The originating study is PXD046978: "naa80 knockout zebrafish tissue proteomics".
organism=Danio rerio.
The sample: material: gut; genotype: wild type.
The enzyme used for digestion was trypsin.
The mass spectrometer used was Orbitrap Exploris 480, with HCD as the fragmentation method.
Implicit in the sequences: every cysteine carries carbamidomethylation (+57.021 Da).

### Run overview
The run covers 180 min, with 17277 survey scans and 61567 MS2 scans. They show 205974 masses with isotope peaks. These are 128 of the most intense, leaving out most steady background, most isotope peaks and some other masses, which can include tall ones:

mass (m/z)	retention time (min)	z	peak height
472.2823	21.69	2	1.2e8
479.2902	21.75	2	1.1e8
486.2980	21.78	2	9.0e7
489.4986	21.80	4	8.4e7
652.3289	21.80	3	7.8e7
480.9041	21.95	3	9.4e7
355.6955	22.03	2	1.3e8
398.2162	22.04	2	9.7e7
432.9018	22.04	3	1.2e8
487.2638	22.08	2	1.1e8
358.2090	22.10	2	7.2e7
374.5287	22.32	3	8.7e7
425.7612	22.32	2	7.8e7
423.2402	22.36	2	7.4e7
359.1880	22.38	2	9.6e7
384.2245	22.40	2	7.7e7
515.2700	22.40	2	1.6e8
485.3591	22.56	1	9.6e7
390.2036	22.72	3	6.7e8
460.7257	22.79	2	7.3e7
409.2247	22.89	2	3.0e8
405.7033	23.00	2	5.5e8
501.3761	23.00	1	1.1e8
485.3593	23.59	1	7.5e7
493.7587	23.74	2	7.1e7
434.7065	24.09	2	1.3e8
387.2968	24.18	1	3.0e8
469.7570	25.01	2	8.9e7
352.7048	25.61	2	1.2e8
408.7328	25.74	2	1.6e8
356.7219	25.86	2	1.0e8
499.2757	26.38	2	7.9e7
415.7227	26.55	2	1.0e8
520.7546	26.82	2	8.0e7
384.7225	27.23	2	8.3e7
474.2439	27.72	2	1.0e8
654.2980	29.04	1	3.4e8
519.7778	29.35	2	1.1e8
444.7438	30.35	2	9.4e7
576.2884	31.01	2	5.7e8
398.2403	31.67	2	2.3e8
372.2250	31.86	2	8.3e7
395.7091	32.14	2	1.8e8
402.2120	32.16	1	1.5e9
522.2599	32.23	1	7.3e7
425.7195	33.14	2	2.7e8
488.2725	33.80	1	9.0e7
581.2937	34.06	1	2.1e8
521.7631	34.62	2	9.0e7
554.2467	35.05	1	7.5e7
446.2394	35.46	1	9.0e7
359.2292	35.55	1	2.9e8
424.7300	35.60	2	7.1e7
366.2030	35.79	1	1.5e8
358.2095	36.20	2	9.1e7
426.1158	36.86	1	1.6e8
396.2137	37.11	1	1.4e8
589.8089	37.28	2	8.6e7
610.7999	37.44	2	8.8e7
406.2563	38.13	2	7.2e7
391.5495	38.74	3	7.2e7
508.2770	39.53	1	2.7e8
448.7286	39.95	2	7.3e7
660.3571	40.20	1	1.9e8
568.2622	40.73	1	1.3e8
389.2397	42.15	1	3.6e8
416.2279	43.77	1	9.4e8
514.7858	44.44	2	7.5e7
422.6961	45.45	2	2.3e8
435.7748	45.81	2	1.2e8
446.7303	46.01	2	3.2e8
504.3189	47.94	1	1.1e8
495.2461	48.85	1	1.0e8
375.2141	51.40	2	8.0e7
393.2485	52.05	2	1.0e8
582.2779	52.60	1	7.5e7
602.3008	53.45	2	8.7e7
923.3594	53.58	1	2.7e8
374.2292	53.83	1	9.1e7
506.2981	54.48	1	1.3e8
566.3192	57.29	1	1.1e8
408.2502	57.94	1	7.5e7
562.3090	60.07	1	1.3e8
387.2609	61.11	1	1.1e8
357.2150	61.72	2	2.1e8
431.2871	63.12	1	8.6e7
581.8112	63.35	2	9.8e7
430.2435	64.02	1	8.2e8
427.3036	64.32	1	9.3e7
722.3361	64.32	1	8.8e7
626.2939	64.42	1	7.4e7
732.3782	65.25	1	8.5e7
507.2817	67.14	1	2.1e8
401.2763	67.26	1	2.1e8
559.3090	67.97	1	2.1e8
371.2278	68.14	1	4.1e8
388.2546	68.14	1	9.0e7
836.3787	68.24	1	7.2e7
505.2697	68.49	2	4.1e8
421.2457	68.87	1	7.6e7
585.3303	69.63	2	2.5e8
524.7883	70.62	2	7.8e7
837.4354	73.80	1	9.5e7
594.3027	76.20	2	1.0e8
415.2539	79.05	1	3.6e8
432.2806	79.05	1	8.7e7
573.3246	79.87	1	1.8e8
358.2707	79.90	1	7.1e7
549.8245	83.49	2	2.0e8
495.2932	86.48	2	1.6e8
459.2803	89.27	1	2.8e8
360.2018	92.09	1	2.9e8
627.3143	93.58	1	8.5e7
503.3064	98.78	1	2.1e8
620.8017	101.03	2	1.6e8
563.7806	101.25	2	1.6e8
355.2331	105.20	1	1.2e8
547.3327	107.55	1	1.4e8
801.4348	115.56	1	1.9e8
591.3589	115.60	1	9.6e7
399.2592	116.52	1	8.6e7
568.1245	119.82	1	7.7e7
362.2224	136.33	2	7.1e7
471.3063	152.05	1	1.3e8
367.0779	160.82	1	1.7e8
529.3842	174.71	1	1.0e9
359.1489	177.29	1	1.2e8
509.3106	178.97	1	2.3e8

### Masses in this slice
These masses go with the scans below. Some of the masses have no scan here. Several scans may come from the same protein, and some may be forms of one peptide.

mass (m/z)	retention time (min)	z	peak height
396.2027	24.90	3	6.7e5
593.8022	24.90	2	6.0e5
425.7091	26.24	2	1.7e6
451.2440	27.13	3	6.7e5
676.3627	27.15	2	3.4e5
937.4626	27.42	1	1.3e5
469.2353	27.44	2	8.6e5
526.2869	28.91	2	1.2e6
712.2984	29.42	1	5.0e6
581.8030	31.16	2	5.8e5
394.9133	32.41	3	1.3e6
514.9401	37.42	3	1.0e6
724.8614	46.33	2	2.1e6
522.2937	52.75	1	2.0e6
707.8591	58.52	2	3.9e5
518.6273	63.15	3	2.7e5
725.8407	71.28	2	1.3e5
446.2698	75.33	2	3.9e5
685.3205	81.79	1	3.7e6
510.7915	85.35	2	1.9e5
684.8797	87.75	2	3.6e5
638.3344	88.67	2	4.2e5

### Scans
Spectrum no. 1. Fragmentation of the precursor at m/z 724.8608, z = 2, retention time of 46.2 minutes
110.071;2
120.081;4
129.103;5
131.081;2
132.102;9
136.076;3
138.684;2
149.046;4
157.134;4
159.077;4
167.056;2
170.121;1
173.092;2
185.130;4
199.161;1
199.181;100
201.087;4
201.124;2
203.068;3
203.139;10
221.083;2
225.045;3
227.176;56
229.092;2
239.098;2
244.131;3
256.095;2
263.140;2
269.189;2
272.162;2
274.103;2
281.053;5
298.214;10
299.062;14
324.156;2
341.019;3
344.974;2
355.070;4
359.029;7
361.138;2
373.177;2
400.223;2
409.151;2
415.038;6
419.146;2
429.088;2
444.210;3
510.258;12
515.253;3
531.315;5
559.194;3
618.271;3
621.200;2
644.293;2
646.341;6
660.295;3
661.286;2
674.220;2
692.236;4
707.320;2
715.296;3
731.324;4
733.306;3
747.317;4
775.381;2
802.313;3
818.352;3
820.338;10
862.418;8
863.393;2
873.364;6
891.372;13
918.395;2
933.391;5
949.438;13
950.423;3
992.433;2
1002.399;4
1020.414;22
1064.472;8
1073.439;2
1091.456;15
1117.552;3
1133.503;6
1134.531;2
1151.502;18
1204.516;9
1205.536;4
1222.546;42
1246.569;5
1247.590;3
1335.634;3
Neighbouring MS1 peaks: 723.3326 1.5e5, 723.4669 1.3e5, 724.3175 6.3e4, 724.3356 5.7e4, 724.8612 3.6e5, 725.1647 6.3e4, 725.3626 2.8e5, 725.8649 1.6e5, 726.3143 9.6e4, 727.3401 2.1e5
Fragment assignments:
y1: 132.102
y2: 203.139
y5: 531.315
y6: 646.341
y7: 775.381
y8: 862.418
y9: 949.438
y10: 1064.472
y11: 1151.502
y12: 1222.546
y13: 1335.634
b2: 227.176
b3: 298.214
b9: 918.395
b11: 1117.552
b12: 1246.569
y2-18: 185.130
y11-18: 1133.503
y12-18: 1204.516
y12-17: 1205.536
a2: 199.181
AS-28 internal: 131.081
AS internal: 159.077
AE-28 internal: 173.092
AE internal: 201.087
SD internal: 203.068
DK internal: 244.131
ASD-18 internal: 256.095
IAS internal: 272.162
ASD internal: 274.103
ASDS internal: 361.138
KAEA internal: 400.223
EDKA internal: 444.210
ID: IIASDSSEDKAEAL, probability 99%
Protein: Fibronectin type-III domain-containing protein (LOC110437898, A0AB32TFN5)

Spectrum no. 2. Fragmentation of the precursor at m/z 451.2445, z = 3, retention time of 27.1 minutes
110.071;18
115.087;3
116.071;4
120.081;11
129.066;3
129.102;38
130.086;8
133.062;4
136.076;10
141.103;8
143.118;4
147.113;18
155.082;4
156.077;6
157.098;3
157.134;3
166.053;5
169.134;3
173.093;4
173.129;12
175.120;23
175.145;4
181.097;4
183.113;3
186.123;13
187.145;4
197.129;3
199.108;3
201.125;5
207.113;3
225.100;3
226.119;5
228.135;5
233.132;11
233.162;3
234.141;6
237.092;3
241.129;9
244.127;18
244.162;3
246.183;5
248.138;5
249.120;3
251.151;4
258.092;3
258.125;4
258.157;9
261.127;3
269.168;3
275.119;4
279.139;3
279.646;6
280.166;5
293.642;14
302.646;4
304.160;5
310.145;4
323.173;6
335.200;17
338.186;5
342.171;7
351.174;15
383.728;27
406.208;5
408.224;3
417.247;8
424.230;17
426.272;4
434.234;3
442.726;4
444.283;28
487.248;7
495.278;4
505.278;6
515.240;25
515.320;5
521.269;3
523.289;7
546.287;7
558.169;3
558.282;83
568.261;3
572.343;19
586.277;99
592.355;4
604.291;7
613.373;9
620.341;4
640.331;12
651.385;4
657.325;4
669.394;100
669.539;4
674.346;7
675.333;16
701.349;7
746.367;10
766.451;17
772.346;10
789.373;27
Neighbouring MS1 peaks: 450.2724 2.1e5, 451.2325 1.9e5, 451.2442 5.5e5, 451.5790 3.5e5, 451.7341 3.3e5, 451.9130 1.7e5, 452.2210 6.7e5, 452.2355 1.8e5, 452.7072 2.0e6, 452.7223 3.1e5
Fragment assignments:
y1: 147.113
y2: 246.183
y4: 444.283
y5: 515.320
y6: 572.343
y7: 669.394
y7^2: 335.200
y8: 766.451
y8^2: 383.728
b2: 258.157
b4: 515.240
b4^2: 258.125
b5: 586.277
b5^2: 293.642
b6^2: 342.171
y1-18: 129.102
y1-17: 130.086
y4-18: 426.272
y7-18: 651.385
b2-17: 241.129
b3-17: 338.186
b4-18^2: 249.120
b5-18: 568.261
a4: 487.248
a5: 558.282
GA internal: 129.066
PG internal: 155.082
TV-28 internal: 173.129
PT-18 internal: 181.097
TV-18 internal: 183.113
PT internal: 199.108
TV internal: 201.125
PGA internal: 226.119
PC internal: 258.092
APPG internal: 323.173
PGAPTV internal: 523.289
ID: TRPCAPPGAPTVK, probability 99%
Protein: Fibronectin type-III domain-containing protein (LOC110437898, A0AB32TFN5)

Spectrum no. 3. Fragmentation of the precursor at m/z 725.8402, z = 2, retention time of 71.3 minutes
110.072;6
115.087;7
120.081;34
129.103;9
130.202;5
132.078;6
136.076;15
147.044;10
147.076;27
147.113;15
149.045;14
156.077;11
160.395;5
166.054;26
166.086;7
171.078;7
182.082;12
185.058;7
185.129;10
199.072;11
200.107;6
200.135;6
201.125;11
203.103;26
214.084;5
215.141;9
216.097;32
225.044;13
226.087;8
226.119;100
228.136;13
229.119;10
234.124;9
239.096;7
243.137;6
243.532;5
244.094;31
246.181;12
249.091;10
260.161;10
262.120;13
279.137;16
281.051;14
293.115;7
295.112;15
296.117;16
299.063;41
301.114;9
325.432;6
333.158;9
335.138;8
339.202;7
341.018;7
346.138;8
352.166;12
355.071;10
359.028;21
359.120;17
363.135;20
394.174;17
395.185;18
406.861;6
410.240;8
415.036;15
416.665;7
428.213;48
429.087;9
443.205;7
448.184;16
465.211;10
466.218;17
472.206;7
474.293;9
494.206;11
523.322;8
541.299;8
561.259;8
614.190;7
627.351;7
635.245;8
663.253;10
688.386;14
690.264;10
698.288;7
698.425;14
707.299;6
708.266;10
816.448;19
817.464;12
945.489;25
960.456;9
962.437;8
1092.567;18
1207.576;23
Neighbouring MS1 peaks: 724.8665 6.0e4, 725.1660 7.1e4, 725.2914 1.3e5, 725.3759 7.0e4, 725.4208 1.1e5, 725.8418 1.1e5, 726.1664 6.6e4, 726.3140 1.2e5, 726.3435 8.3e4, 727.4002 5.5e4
Fragment assignments:
y1: 147.113
y2: 246.181
y4: 474.293
y6: 688.386
y7: 816.448
y8: 945.489
y9: 1092.567
y10: 1207.576
b2: 244.094
b3: 359.120
y1-18: 129.103
a2: 216.097
Imm-F: 120.081
ID: NEDFEQDVEVVK, probability 99%
Protein: Fibronectin type-III domain-containing protein (LOC110437898, A0AB32TFN5)

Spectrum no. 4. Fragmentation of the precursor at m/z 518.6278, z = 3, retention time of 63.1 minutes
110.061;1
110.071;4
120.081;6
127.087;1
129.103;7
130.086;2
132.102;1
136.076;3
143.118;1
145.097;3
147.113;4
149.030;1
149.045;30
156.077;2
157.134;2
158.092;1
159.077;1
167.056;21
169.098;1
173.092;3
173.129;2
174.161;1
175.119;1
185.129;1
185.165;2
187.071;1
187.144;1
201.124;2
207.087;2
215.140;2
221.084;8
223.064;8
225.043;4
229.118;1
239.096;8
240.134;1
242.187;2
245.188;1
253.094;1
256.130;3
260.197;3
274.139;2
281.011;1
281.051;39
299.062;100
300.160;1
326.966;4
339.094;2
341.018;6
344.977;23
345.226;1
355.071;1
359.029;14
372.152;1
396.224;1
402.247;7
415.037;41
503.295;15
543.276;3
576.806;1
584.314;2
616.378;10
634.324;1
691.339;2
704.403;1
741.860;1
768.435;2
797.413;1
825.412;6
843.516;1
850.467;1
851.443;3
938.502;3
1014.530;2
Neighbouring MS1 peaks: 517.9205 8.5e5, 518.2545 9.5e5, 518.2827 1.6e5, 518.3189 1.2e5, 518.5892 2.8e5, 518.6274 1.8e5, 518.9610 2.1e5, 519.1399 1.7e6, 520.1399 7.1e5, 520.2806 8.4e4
Fragment assignments:
y1: 175.119
y3: 345.226
y4: 402.247
y5: 503.295
y6: 616.378
y9: 843.516
b5: 543.276
b9: 825.412
b10: 938.502
y1-17: 158.092
b2-17: 169.098
a9: 797.413
ID: GKEEVPAGGIITGIGR, probability 90%
Protein: Methylcrotonoyl-CoA carboxylase beta chain, mitochondrial (mccc2, Q6NWI5)

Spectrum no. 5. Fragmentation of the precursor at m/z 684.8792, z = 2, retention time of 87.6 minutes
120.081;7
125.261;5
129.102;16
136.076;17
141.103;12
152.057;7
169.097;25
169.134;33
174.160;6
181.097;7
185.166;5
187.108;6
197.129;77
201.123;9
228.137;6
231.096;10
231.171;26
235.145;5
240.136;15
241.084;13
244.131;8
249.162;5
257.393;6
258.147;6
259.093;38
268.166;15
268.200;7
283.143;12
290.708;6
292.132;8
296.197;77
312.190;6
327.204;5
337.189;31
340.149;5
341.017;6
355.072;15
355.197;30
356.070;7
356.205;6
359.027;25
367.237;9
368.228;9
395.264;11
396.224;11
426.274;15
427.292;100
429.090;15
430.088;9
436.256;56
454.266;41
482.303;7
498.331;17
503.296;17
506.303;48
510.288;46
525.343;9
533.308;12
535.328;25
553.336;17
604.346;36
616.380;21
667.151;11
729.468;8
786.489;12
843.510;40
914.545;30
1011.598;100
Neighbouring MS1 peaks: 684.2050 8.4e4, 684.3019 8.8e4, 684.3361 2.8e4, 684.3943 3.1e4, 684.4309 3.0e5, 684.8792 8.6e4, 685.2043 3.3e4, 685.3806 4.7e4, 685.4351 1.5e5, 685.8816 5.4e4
Relative to scan 4, this peptide measures about 185.12 Da lighter. Recurring here: scan 4's y5, y6 and y9.
Fragment assignments:
y5: 503.296
y6: 616.380
y7: 729.468
y8: 786.489
y9: 843.510
y10: 914.545
y11: 1011.598
y11^2: 506.303
b2: 259.093
b2-18: 241.084
b3-18: 340.149
a2: 231.096
GGI internal: 228.137
VPA internal: 268.166
PAGG internal: 283.143
PAGGI internal: 396.224
ID: EEVPAGGIITGIGR, probability 99%
Protein: Methylcrotonoyl-CoA carboxylase beta chain, mitochondrial (mccc2, Q6NWI5)

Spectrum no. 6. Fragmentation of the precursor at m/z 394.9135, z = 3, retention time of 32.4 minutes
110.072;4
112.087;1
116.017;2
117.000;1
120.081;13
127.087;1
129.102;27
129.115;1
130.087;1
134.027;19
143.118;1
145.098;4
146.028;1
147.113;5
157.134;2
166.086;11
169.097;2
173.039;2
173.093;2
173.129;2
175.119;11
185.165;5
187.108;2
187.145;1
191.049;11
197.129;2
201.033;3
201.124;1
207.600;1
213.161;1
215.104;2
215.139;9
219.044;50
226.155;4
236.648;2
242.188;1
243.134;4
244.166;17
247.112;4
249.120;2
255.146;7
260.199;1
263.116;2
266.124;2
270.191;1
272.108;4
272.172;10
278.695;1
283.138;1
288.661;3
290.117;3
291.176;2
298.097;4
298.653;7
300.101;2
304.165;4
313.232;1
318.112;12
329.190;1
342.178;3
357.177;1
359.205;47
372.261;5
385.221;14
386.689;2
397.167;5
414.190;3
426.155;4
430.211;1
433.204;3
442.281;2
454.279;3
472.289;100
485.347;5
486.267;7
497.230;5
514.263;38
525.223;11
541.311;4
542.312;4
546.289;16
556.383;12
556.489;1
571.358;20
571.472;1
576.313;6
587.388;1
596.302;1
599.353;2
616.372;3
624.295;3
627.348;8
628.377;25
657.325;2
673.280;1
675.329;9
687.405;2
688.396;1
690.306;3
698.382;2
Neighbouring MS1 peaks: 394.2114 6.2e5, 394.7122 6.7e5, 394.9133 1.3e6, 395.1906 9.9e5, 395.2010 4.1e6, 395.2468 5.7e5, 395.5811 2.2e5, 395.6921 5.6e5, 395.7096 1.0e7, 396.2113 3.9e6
Fragment assignments:
y1: 147.113
y2: 244.166
y3: 372.261
y4: 485.347
y5: 556.383
y5^2: 278.695
b2: 270.191
b3: 385.221
b4: 514.263
b5: 627.348
b6: 698.382
y1-18: 129.102
y1-17: 130.087
y2-18: 226.155
b2-17^2: 127.087
b4-17^2: 249.120
a1: 129.115
a4: 486.267
a5: 599.353
Imm-R-17: 112.087
ID: RLDEIALKPK, probability 99%
Protein: Fibronectin type-III domain-containing protein (LOC110437898, A0AB32TFN5)

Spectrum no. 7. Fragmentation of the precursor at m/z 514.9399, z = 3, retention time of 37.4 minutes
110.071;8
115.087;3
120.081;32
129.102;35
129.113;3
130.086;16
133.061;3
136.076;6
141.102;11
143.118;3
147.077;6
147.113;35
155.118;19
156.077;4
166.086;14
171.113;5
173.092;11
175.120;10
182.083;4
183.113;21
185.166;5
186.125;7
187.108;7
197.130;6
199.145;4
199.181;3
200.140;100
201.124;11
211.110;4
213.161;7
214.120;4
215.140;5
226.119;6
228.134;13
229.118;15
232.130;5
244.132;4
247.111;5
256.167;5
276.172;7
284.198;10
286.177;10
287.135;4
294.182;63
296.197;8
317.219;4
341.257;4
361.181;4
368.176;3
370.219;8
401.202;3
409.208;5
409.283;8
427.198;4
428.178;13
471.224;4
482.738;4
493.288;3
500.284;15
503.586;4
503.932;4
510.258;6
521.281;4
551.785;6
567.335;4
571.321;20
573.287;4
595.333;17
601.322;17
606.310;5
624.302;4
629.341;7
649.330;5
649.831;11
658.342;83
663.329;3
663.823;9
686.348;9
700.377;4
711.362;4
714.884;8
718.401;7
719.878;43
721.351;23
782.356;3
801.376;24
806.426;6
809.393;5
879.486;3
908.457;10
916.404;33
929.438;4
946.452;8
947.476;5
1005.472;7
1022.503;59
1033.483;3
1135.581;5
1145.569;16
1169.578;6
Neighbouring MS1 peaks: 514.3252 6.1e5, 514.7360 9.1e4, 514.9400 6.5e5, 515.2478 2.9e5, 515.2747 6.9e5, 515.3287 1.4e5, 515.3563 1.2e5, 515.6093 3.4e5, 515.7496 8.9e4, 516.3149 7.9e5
Fragment assignments:
y1: 147.113
y2: 294.182
y3: 409.208
y4: 510.258
y5: 624.302
y6: 721.351
y6^2: 361.181
y9^2: 551.785
y10^2: 601.322
y11^2: 658.342
y12^2: 714.884
b2: 228.134
y1-18: 129.102
y1-17: 130.086
y2-18: 276.172
y8-17: 929.438
y11-18^2: 649.330
y11-17^2: 649.831
b2-17: 211.110
a2: 200.140
NVR internal: 370.219
PNTD internal: 428.178
Imm-F: 120.081
Imm-R: 129.113
ID: NINVRPQPNTDFK, probability 99%
Protein: Fibronectin type-III domain-containing protein (LOC110437898, A0AB32TFN5)
Another precursor seems to contribute: IDDDAPLDR (2+), giving y1 175.120, b2 229.118, y4 500.284, y5 571.321, y6 686.348, y7 801.376, y8 916.404

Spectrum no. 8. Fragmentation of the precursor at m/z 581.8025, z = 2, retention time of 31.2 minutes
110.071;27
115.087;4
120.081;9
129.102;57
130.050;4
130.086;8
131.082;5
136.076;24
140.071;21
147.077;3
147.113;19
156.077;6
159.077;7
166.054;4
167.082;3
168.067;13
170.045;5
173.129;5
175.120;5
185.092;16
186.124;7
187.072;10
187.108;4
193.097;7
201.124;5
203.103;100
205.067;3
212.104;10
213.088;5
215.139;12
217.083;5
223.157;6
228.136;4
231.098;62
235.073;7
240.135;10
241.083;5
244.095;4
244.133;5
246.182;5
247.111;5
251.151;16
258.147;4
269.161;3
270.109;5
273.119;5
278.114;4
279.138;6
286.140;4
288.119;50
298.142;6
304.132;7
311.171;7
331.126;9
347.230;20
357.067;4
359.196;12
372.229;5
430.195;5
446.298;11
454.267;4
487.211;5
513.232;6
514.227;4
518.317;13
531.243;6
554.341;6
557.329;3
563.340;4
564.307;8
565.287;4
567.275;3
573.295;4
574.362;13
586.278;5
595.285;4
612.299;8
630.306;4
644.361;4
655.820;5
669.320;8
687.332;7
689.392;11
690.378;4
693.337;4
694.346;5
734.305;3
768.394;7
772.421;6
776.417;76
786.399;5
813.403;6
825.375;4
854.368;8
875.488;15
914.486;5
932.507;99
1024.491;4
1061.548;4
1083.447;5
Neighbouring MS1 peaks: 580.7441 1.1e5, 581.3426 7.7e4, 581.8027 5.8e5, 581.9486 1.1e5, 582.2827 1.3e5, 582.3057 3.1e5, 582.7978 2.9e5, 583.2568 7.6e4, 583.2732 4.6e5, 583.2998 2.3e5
Fragment assignments:
y1: 147.113
y2: 246.182
y3: 347.230
y4: 446.298
y5: 574.362
y7: 776.417
y8: 875.488
y9: 932.507
y10: 1061.548
b2: 231.098
b3: 288.119
y1-18: 129.102
y1-17: 130.086
y5-17: 557.329
b2-18: 213.088
b3-18: 270.109
a2: 203.103
EG-28 internal: 159.077
VT-28 internal: 173.129
EG internal: 187.072
VS internal: 187.108
VT internal: 201.124
QV internal: 228.136
DQ internal: 244.095
EGV internal: 286.140
SDQ internal: 331.126
VSDQ internal: 430.195
ID: TEGVSDQVTVK, probability 99%
Protein: Fibronectin type-III domain-containing protein (LOC110437898, A0AB32TFN5)

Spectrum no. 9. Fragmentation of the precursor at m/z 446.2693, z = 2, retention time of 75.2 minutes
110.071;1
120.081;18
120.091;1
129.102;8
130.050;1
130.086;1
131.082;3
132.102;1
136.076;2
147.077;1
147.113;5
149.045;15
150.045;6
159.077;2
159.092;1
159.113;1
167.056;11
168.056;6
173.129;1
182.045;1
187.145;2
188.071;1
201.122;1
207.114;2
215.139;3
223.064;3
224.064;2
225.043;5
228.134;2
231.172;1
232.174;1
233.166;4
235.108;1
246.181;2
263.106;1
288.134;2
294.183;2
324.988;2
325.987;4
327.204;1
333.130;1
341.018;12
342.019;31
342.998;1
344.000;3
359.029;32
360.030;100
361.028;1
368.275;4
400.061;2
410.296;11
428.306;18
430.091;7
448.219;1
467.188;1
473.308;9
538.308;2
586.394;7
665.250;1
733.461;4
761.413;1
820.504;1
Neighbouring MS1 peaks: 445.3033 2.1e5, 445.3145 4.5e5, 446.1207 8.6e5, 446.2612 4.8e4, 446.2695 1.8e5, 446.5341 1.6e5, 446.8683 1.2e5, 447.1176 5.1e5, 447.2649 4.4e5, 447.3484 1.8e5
Fragment assignments:
y1: 147.113
y2: 246.181
y5: 473.308
y6: 586.394
y7: 733.461
b2: 159.077
y1-18: 129.102
y1-17: 130.086
b3-18: 288.134
a2: 131.082
Imm-F: 120.081
ID: ASFIGGLVK, probability 90%
Protein: Fibronectin type-III domain-containing protein (LOC110437898, A0AB32TFN5)

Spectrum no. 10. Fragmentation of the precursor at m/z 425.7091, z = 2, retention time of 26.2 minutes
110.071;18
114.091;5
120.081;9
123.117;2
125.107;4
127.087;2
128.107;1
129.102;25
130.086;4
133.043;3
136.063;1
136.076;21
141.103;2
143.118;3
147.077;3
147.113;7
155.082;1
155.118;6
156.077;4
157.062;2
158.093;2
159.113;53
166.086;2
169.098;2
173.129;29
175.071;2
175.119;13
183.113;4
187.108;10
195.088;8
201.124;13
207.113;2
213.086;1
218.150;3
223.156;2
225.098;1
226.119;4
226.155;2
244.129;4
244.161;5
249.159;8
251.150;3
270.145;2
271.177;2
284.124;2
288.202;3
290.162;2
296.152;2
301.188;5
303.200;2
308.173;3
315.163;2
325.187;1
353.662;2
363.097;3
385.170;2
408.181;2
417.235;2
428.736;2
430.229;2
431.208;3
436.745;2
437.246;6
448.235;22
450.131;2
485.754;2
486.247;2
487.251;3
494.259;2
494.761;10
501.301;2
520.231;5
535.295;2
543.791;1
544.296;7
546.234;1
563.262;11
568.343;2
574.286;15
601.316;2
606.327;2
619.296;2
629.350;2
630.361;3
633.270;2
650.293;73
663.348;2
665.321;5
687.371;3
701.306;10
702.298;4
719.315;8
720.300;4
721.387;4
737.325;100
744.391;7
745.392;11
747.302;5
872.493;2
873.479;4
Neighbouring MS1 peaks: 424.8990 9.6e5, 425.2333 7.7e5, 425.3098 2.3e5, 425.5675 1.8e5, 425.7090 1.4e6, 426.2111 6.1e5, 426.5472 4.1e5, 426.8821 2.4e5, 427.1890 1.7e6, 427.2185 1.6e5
Fragment assignments:
y1: 175.119
y2: 288.202
y3: 448.235
y4: 563.262
y5: 650.293
y6: 737.325
b2: 201.124
y1-17: 158.093
y2-17: 271.177
y3-17: 431.208
y4-17: 546.234
y5-17: 633.270
y6-18: 719.315
y6-17: 720.300
b2-18: 183.113
b3-18: 270.145
b4-18: 385.170
a2: 173.129
SS-28 internal: 147.077
SS-18 internal: 157.062
SS internal: 175.071
SDC internal: 363.097
SSDC internal: 450.131
Imm-C(cam): 133.043
ID: LSSDCIR, probability 95%
Protein: Fibronectin type-III domain-containing protein (LOC110437898, A0AB32TFN5)

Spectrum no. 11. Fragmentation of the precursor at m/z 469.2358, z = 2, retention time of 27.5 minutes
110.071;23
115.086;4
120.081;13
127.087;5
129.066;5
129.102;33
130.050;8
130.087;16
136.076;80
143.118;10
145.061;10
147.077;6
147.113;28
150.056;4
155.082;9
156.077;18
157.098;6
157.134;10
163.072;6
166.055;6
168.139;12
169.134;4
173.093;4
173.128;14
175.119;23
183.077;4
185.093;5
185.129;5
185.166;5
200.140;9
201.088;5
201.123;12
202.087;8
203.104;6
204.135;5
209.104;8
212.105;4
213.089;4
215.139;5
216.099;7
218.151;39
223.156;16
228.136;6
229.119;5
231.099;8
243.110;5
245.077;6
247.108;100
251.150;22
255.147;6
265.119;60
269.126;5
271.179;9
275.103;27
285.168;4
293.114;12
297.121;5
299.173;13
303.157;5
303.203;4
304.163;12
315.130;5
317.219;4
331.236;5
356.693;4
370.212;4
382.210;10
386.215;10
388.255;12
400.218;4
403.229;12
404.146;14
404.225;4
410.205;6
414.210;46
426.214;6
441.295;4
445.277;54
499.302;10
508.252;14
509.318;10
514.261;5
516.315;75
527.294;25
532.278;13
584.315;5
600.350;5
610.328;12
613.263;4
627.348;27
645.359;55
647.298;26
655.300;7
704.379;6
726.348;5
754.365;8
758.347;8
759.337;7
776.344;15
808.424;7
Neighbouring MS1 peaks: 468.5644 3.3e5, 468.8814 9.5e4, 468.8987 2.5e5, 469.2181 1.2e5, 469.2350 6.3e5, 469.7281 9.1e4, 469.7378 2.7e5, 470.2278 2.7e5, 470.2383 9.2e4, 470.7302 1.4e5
Fragment assignments:
y1: 147.113
y2: 218.151
y3: 331.236
y4: 388.255
y5: 445.277
y6: 516.315
y7: 645.359
y8: 808.424
b2: 293.114
y1-18: 129.102
y1-17: 130.087
y2-18: 200.140
y2-17: 201.123
y7-18: 627.348
b2-18: 275.103
b3-18: 404.146
a2: 265.119
GGI internal: 228.136
AGGI internal: 299.173
EAGG internal: 315.130
Imm-Y: 136.076
ID: EYEAGGIAK, probability 99%
Protein: Methylcrotonoyl-CoA carboxylase beta chain, mitochondrial (mccc2, Q6NWI5)
Another precursor seems to contribute: RAGELTEDEVER (3+), giving y1 175.119, b3 285.168, y2 304.163, y3 403.229, b4 414.210, b5 527.294, y5 647.298, y6 776.344

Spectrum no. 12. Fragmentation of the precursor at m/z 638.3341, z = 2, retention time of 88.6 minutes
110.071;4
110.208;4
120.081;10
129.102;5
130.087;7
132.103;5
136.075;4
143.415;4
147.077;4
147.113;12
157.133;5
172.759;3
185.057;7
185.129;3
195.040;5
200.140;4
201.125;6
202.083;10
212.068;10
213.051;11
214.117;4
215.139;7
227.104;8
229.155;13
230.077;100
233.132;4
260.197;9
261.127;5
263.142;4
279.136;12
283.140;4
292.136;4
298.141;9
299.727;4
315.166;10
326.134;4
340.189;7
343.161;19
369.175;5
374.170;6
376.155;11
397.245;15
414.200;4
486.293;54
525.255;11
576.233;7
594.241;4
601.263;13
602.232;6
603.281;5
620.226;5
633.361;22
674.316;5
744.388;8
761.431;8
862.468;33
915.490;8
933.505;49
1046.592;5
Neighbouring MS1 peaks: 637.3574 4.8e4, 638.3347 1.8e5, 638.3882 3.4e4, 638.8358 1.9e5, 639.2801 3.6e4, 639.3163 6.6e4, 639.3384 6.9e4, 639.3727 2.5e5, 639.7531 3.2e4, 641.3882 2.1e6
Fragment assignments:
y1: 147.113
y2: 260.197
y4: 486.293
y5: 633.361
y7: 862.468
y8: 933.505
y9: 1046.592
b2: 230.077
b3: 343.161
b4: 414.200
y1-18: 129.102
y1-17: 130.087
y6-17: 744.388
y8-18: 915.490
b2-18: 212.068
b2-17: 213.051
b3-17: 326.134
a2: 202.083
a3: 315.166
IA-28 internal: 157.133
IA internal: 185.129
PE internal: 227.104
PEI internal: 340.189
FPE internal: 374.170
Imm-F: 120.081
ID: DNIATQFPEIK, probability 99%
Protein: Fibronectin type-III domain-containing protein (LOC110437898, A0AB32TFN5)

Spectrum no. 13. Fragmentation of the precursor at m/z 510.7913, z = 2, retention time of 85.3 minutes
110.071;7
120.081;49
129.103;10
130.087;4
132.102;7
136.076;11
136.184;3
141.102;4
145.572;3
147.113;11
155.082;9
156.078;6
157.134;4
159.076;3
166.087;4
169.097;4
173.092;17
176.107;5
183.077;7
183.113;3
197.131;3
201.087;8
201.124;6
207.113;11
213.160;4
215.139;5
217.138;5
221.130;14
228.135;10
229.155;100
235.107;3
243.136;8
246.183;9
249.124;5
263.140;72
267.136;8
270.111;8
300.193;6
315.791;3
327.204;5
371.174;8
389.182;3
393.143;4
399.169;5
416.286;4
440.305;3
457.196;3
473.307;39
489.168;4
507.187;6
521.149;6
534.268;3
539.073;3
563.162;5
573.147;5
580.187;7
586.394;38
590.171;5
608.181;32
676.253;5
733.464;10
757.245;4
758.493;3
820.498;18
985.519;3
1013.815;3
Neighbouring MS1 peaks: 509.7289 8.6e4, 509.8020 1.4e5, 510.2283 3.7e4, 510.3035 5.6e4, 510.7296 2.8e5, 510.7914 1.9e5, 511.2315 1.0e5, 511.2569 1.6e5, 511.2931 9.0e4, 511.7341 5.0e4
Relative to scan 9, this peptide measures about 129.04 Da heavier. Recurring here: scan 9's y1, y2, y5, y6 and y7.
Fragment assignments:
y1: 147.113
y2: 246.183
y4: 416.286
y5: 473.307
y6: 586.394
y7: 733.464
y8: 820.498
b2: 201.087
y1-18: 129.103
y1-17: 130.087
y2-17: 229.155
b2-18: 183.077
b3-18: 270.111
a2: 173.092
AS internal: 159.076
SF-28 internal: 207.113
LV internal: 213.160
IGG internal: 228.135
SF internal: 235.107
GGLV internal: 327.204
Imm-F: 120.081
ID: EASFIGGLVK, probability 99%
Protein: Fibronectin type-III domain-containing protein (LOC110437898, A0AB32TFN5)

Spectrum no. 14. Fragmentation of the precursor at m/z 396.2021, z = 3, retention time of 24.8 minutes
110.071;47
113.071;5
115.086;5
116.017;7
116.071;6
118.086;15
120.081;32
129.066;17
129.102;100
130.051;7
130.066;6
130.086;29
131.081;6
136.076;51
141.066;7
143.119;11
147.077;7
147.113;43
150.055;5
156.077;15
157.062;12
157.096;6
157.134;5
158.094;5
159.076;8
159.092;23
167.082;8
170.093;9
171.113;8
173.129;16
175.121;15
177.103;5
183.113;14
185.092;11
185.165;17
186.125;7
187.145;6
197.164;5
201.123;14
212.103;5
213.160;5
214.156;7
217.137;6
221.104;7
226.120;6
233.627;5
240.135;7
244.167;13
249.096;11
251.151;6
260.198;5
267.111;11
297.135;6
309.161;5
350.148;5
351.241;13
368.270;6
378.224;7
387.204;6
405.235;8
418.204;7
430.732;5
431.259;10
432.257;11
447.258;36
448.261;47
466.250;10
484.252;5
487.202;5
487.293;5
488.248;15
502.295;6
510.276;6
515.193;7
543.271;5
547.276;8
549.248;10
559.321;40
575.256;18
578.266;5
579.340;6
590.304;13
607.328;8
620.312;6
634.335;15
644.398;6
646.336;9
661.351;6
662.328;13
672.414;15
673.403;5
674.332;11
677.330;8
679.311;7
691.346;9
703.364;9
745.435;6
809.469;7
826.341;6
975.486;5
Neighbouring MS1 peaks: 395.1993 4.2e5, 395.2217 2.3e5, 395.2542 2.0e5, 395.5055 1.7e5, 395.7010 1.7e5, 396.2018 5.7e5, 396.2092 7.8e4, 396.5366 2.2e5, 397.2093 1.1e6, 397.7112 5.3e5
Fragment assignments:
y1: 147.113
y2: 260.198
y4: 431.259
y5: 502.295
y6: 559.321
y7: 672.414
y8: 809.469
y8^2: 405.235
y10^2: 543.271
b4: 515.193
y1-18: 129.102
y1-17: 130.086
b2-64: 185.092
b4-18^2: 249.096
Imm-H: 110.071
ID: TM[Oxidation]EHLGAGNIK, probability 99%
Protein: Fibronectin type-III domain-containing protein (LOC110437898, A0AB32TFN5)

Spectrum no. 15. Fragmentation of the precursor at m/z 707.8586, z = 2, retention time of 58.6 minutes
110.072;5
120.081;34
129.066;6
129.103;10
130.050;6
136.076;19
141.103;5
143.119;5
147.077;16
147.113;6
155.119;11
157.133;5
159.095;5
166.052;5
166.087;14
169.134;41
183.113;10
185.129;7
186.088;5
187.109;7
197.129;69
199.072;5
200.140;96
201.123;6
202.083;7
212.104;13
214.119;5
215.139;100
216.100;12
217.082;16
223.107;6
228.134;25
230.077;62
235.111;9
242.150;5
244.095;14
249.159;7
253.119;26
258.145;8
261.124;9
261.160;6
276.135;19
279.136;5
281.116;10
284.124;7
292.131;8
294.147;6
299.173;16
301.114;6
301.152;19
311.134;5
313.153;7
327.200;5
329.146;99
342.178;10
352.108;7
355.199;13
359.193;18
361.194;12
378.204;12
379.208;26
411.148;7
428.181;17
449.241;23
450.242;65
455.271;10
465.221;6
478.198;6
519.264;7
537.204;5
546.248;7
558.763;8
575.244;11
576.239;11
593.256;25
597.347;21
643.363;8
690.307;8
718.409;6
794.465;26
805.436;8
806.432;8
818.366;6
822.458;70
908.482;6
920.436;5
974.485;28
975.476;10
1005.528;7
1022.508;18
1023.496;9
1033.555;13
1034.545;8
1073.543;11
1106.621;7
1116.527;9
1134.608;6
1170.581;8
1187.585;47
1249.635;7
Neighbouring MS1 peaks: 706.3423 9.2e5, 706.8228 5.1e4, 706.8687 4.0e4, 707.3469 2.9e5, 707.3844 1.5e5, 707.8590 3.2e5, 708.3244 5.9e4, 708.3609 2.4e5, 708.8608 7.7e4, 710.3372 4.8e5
Against scan 7, this peptide measures about 128.10 Da lighter. Recurring here: that scan's b2. Shifted by that mass: that scan's y2 to 166.087 (y1 here), y3 to 281.116 (y2 here), y6 to 593.256 (y5 here).
Fragment assignments:
y1: 166.087
y2: 281.116
y5: 593.256
y7: 818.366
y8: 974.485
y9: 1073.543
y10: 1187.585
b2: 228.134
b3: 342.178
b5: 597.347
b7: 822.458
b9: 1033.555
b10: 1134.608
b11: 1249.635
y4-18: 478.198
y5-18: 575.244
y5-17: 576.239
b7-17: 805.436
a2: 200.140
a7: 794.465
PNT internal: 313.153
PNTD internal: 428.181
Imm-F: 120.081
ID: NINVRPQPNTDF, probability 99%
Protein: Fibronectin type-III domain-containing protein (LOC110437898, A0AB32TFN5)

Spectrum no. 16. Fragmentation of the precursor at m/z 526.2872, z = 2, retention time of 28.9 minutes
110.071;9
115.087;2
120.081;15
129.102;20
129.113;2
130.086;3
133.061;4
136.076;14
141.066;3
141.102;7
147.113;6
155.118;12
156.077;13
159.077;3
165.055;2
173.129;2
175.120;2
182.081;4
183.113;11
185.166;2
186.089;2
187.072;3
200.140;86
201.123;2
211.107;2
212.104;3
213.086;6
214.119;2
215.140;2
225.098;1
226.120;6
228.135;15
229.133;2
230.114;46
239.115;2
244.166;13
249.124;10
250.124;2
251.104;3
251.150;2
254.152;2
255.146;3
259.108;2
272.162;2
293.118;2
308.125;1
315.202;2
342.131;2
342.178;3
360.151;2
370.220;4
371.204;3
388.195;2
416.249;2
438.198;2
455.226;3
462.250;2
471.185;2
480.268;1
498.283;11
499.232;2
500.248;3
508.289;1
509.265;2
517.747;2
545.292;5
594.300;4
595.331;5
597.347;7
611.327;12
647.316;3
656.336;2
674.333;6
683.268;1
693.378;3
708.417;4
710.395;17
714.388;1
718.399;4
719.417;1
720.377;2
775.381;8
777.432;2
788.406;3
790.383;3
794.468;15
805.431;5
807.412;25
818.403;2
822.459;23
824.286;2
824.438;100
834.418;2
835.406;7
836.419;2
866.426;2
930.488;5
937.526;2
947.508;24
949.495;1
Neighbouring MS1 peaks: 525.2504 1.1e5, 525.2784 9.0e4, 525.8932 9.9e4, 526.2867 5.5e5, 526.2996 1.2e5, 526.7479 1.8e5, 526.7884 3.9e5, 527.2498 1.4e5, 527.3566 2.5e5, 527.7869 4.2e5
Compared with scan 15, this peptide measures about 363.14 Da lighter. The peaks in common include that scan's b2, b3, b5 and b7. Shifted by that mass: scan 15's y5 to 230.114 (y2 here), y7 to 455.226 (y4 here), y9 to 710.395 (y6 here), y10 to 824.438 (y7 here).
Fragment assignments:
y1: 133.061
y2: 230.114
y4: 455.226
y5: 611.327
y6: 710.395
y7: 824.438
y8: 937.526
b2: 228.135
b3: 342.178
b5: 597.347
b7: 822.459
y2-18: 212.104
y2-17: 213.086
y4-17: 438.198
y5-17: 594.300
y7-17: 807.412
b2-17: 211.107
b7-17: 805.431
a2: 200.140
a7: 794.468
NV internal: 214.119
PQ internal: 226.120
NVR internal: 370.220
Imm-R: 129.113
ID: NINVRPQPN, probability 99%
Protein: Fibronectin type-III domain-containing protein (LOC110437898, A0AB32TFN5)

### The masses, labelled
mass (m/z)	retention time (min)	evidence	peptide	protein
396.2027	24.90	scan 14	TM[Oxidation]EHLGAGNIK	Fibronectin type-III domain-containing protein (A0AB32TFN5)
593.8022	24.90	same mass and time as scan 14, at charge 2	TM[Oxidation]EHLGAGNIK	Fibronectin type-III domain-containing protein (A0AB32TFN5)
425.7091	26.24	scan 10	LSSDCIR	Fibronectin type-III domain-containing protein (A0AB32TFN5)
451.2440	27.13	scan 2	TRPCAPPGAPTVK	Fibronectin type-III domain-containing protein (A0AB32TFN5)
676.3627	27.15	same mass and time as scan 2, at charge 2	TRPCAPPGAPTVK	Fibronectin type-III domain-containing protein (A0AB32TFN5)
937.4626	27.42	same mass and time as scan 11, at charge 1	EYEAGGIAK	mccc2
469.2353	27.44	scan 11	EYEAGGIAK	mccc2
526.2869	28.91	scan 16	NINVRPQPN	Fibronectin type-III domain-containing protein (A0AB32TFN5)
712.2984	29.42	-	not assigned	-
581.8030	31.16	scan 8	TEGVSDQVTVK	Fibronectin type-III domain-containing protein (A0AB32TFN5)
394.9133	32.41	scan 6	RLDEIALKPK	Fibronectin type-III domain-containing protein (A0AB32TFN5)
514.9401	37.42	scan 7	NINVRPQPNTDFK	Fibronectin type-III domain-containing protein (A0AB32TFN5)
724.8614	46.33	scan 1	IIASDSSEDKAEAL	Fibronectin type-III domain-containing protein (A0AB32TFN5)
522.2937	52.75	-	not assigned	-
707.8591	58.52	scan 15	NINVRPQPNTDF	Fibronectin type-III domain-containing protein (A0AB32TFN5)
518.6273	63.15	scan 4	GKEEVPAGGIITGIGR	mccc2
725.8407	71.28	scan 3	NEDFEQDVEVVK	Fibronectin type-III domain-containing protein (A0AB32TFN5)
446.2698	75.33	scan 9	ASFIGGLVK	Fibronectin type-III domain-containing protein (A0AB32TFN5)
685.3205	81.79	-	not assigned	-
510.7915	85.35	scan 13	EASFIGGLVK	Fibronectin type-III domain-containing protein (A0AB32TFN5)
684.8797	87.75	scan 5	EEVPAGGIITGIGR	mccc2
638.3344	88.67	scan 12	DNIATQFPEIK	Fibronectin type-III domain-containing protein (A0AB32TFN5)

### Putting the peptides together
- Scans 1, 2, 3, 6, 7, 8, 9, 10, 12, 13, 14, 15 and 16: 13 peptides of Fibronectin type-III domain-containing protein (LOC110437898, A0AB32TFN5). These scans cover residues 44-70, 77-86, 120-130, 295-305, 564-574, 606-618, 1056-1067 and 1181-1197 of its 1291 residues.
- Scans 4, 5 and 11: 3 peptides of Methylcrotonoyl-CoA carboxylase beta chain, mitochondrial (mccc2, Q6NWI5). These scans cover residues 113-128 and 415-423 of its 566 residues.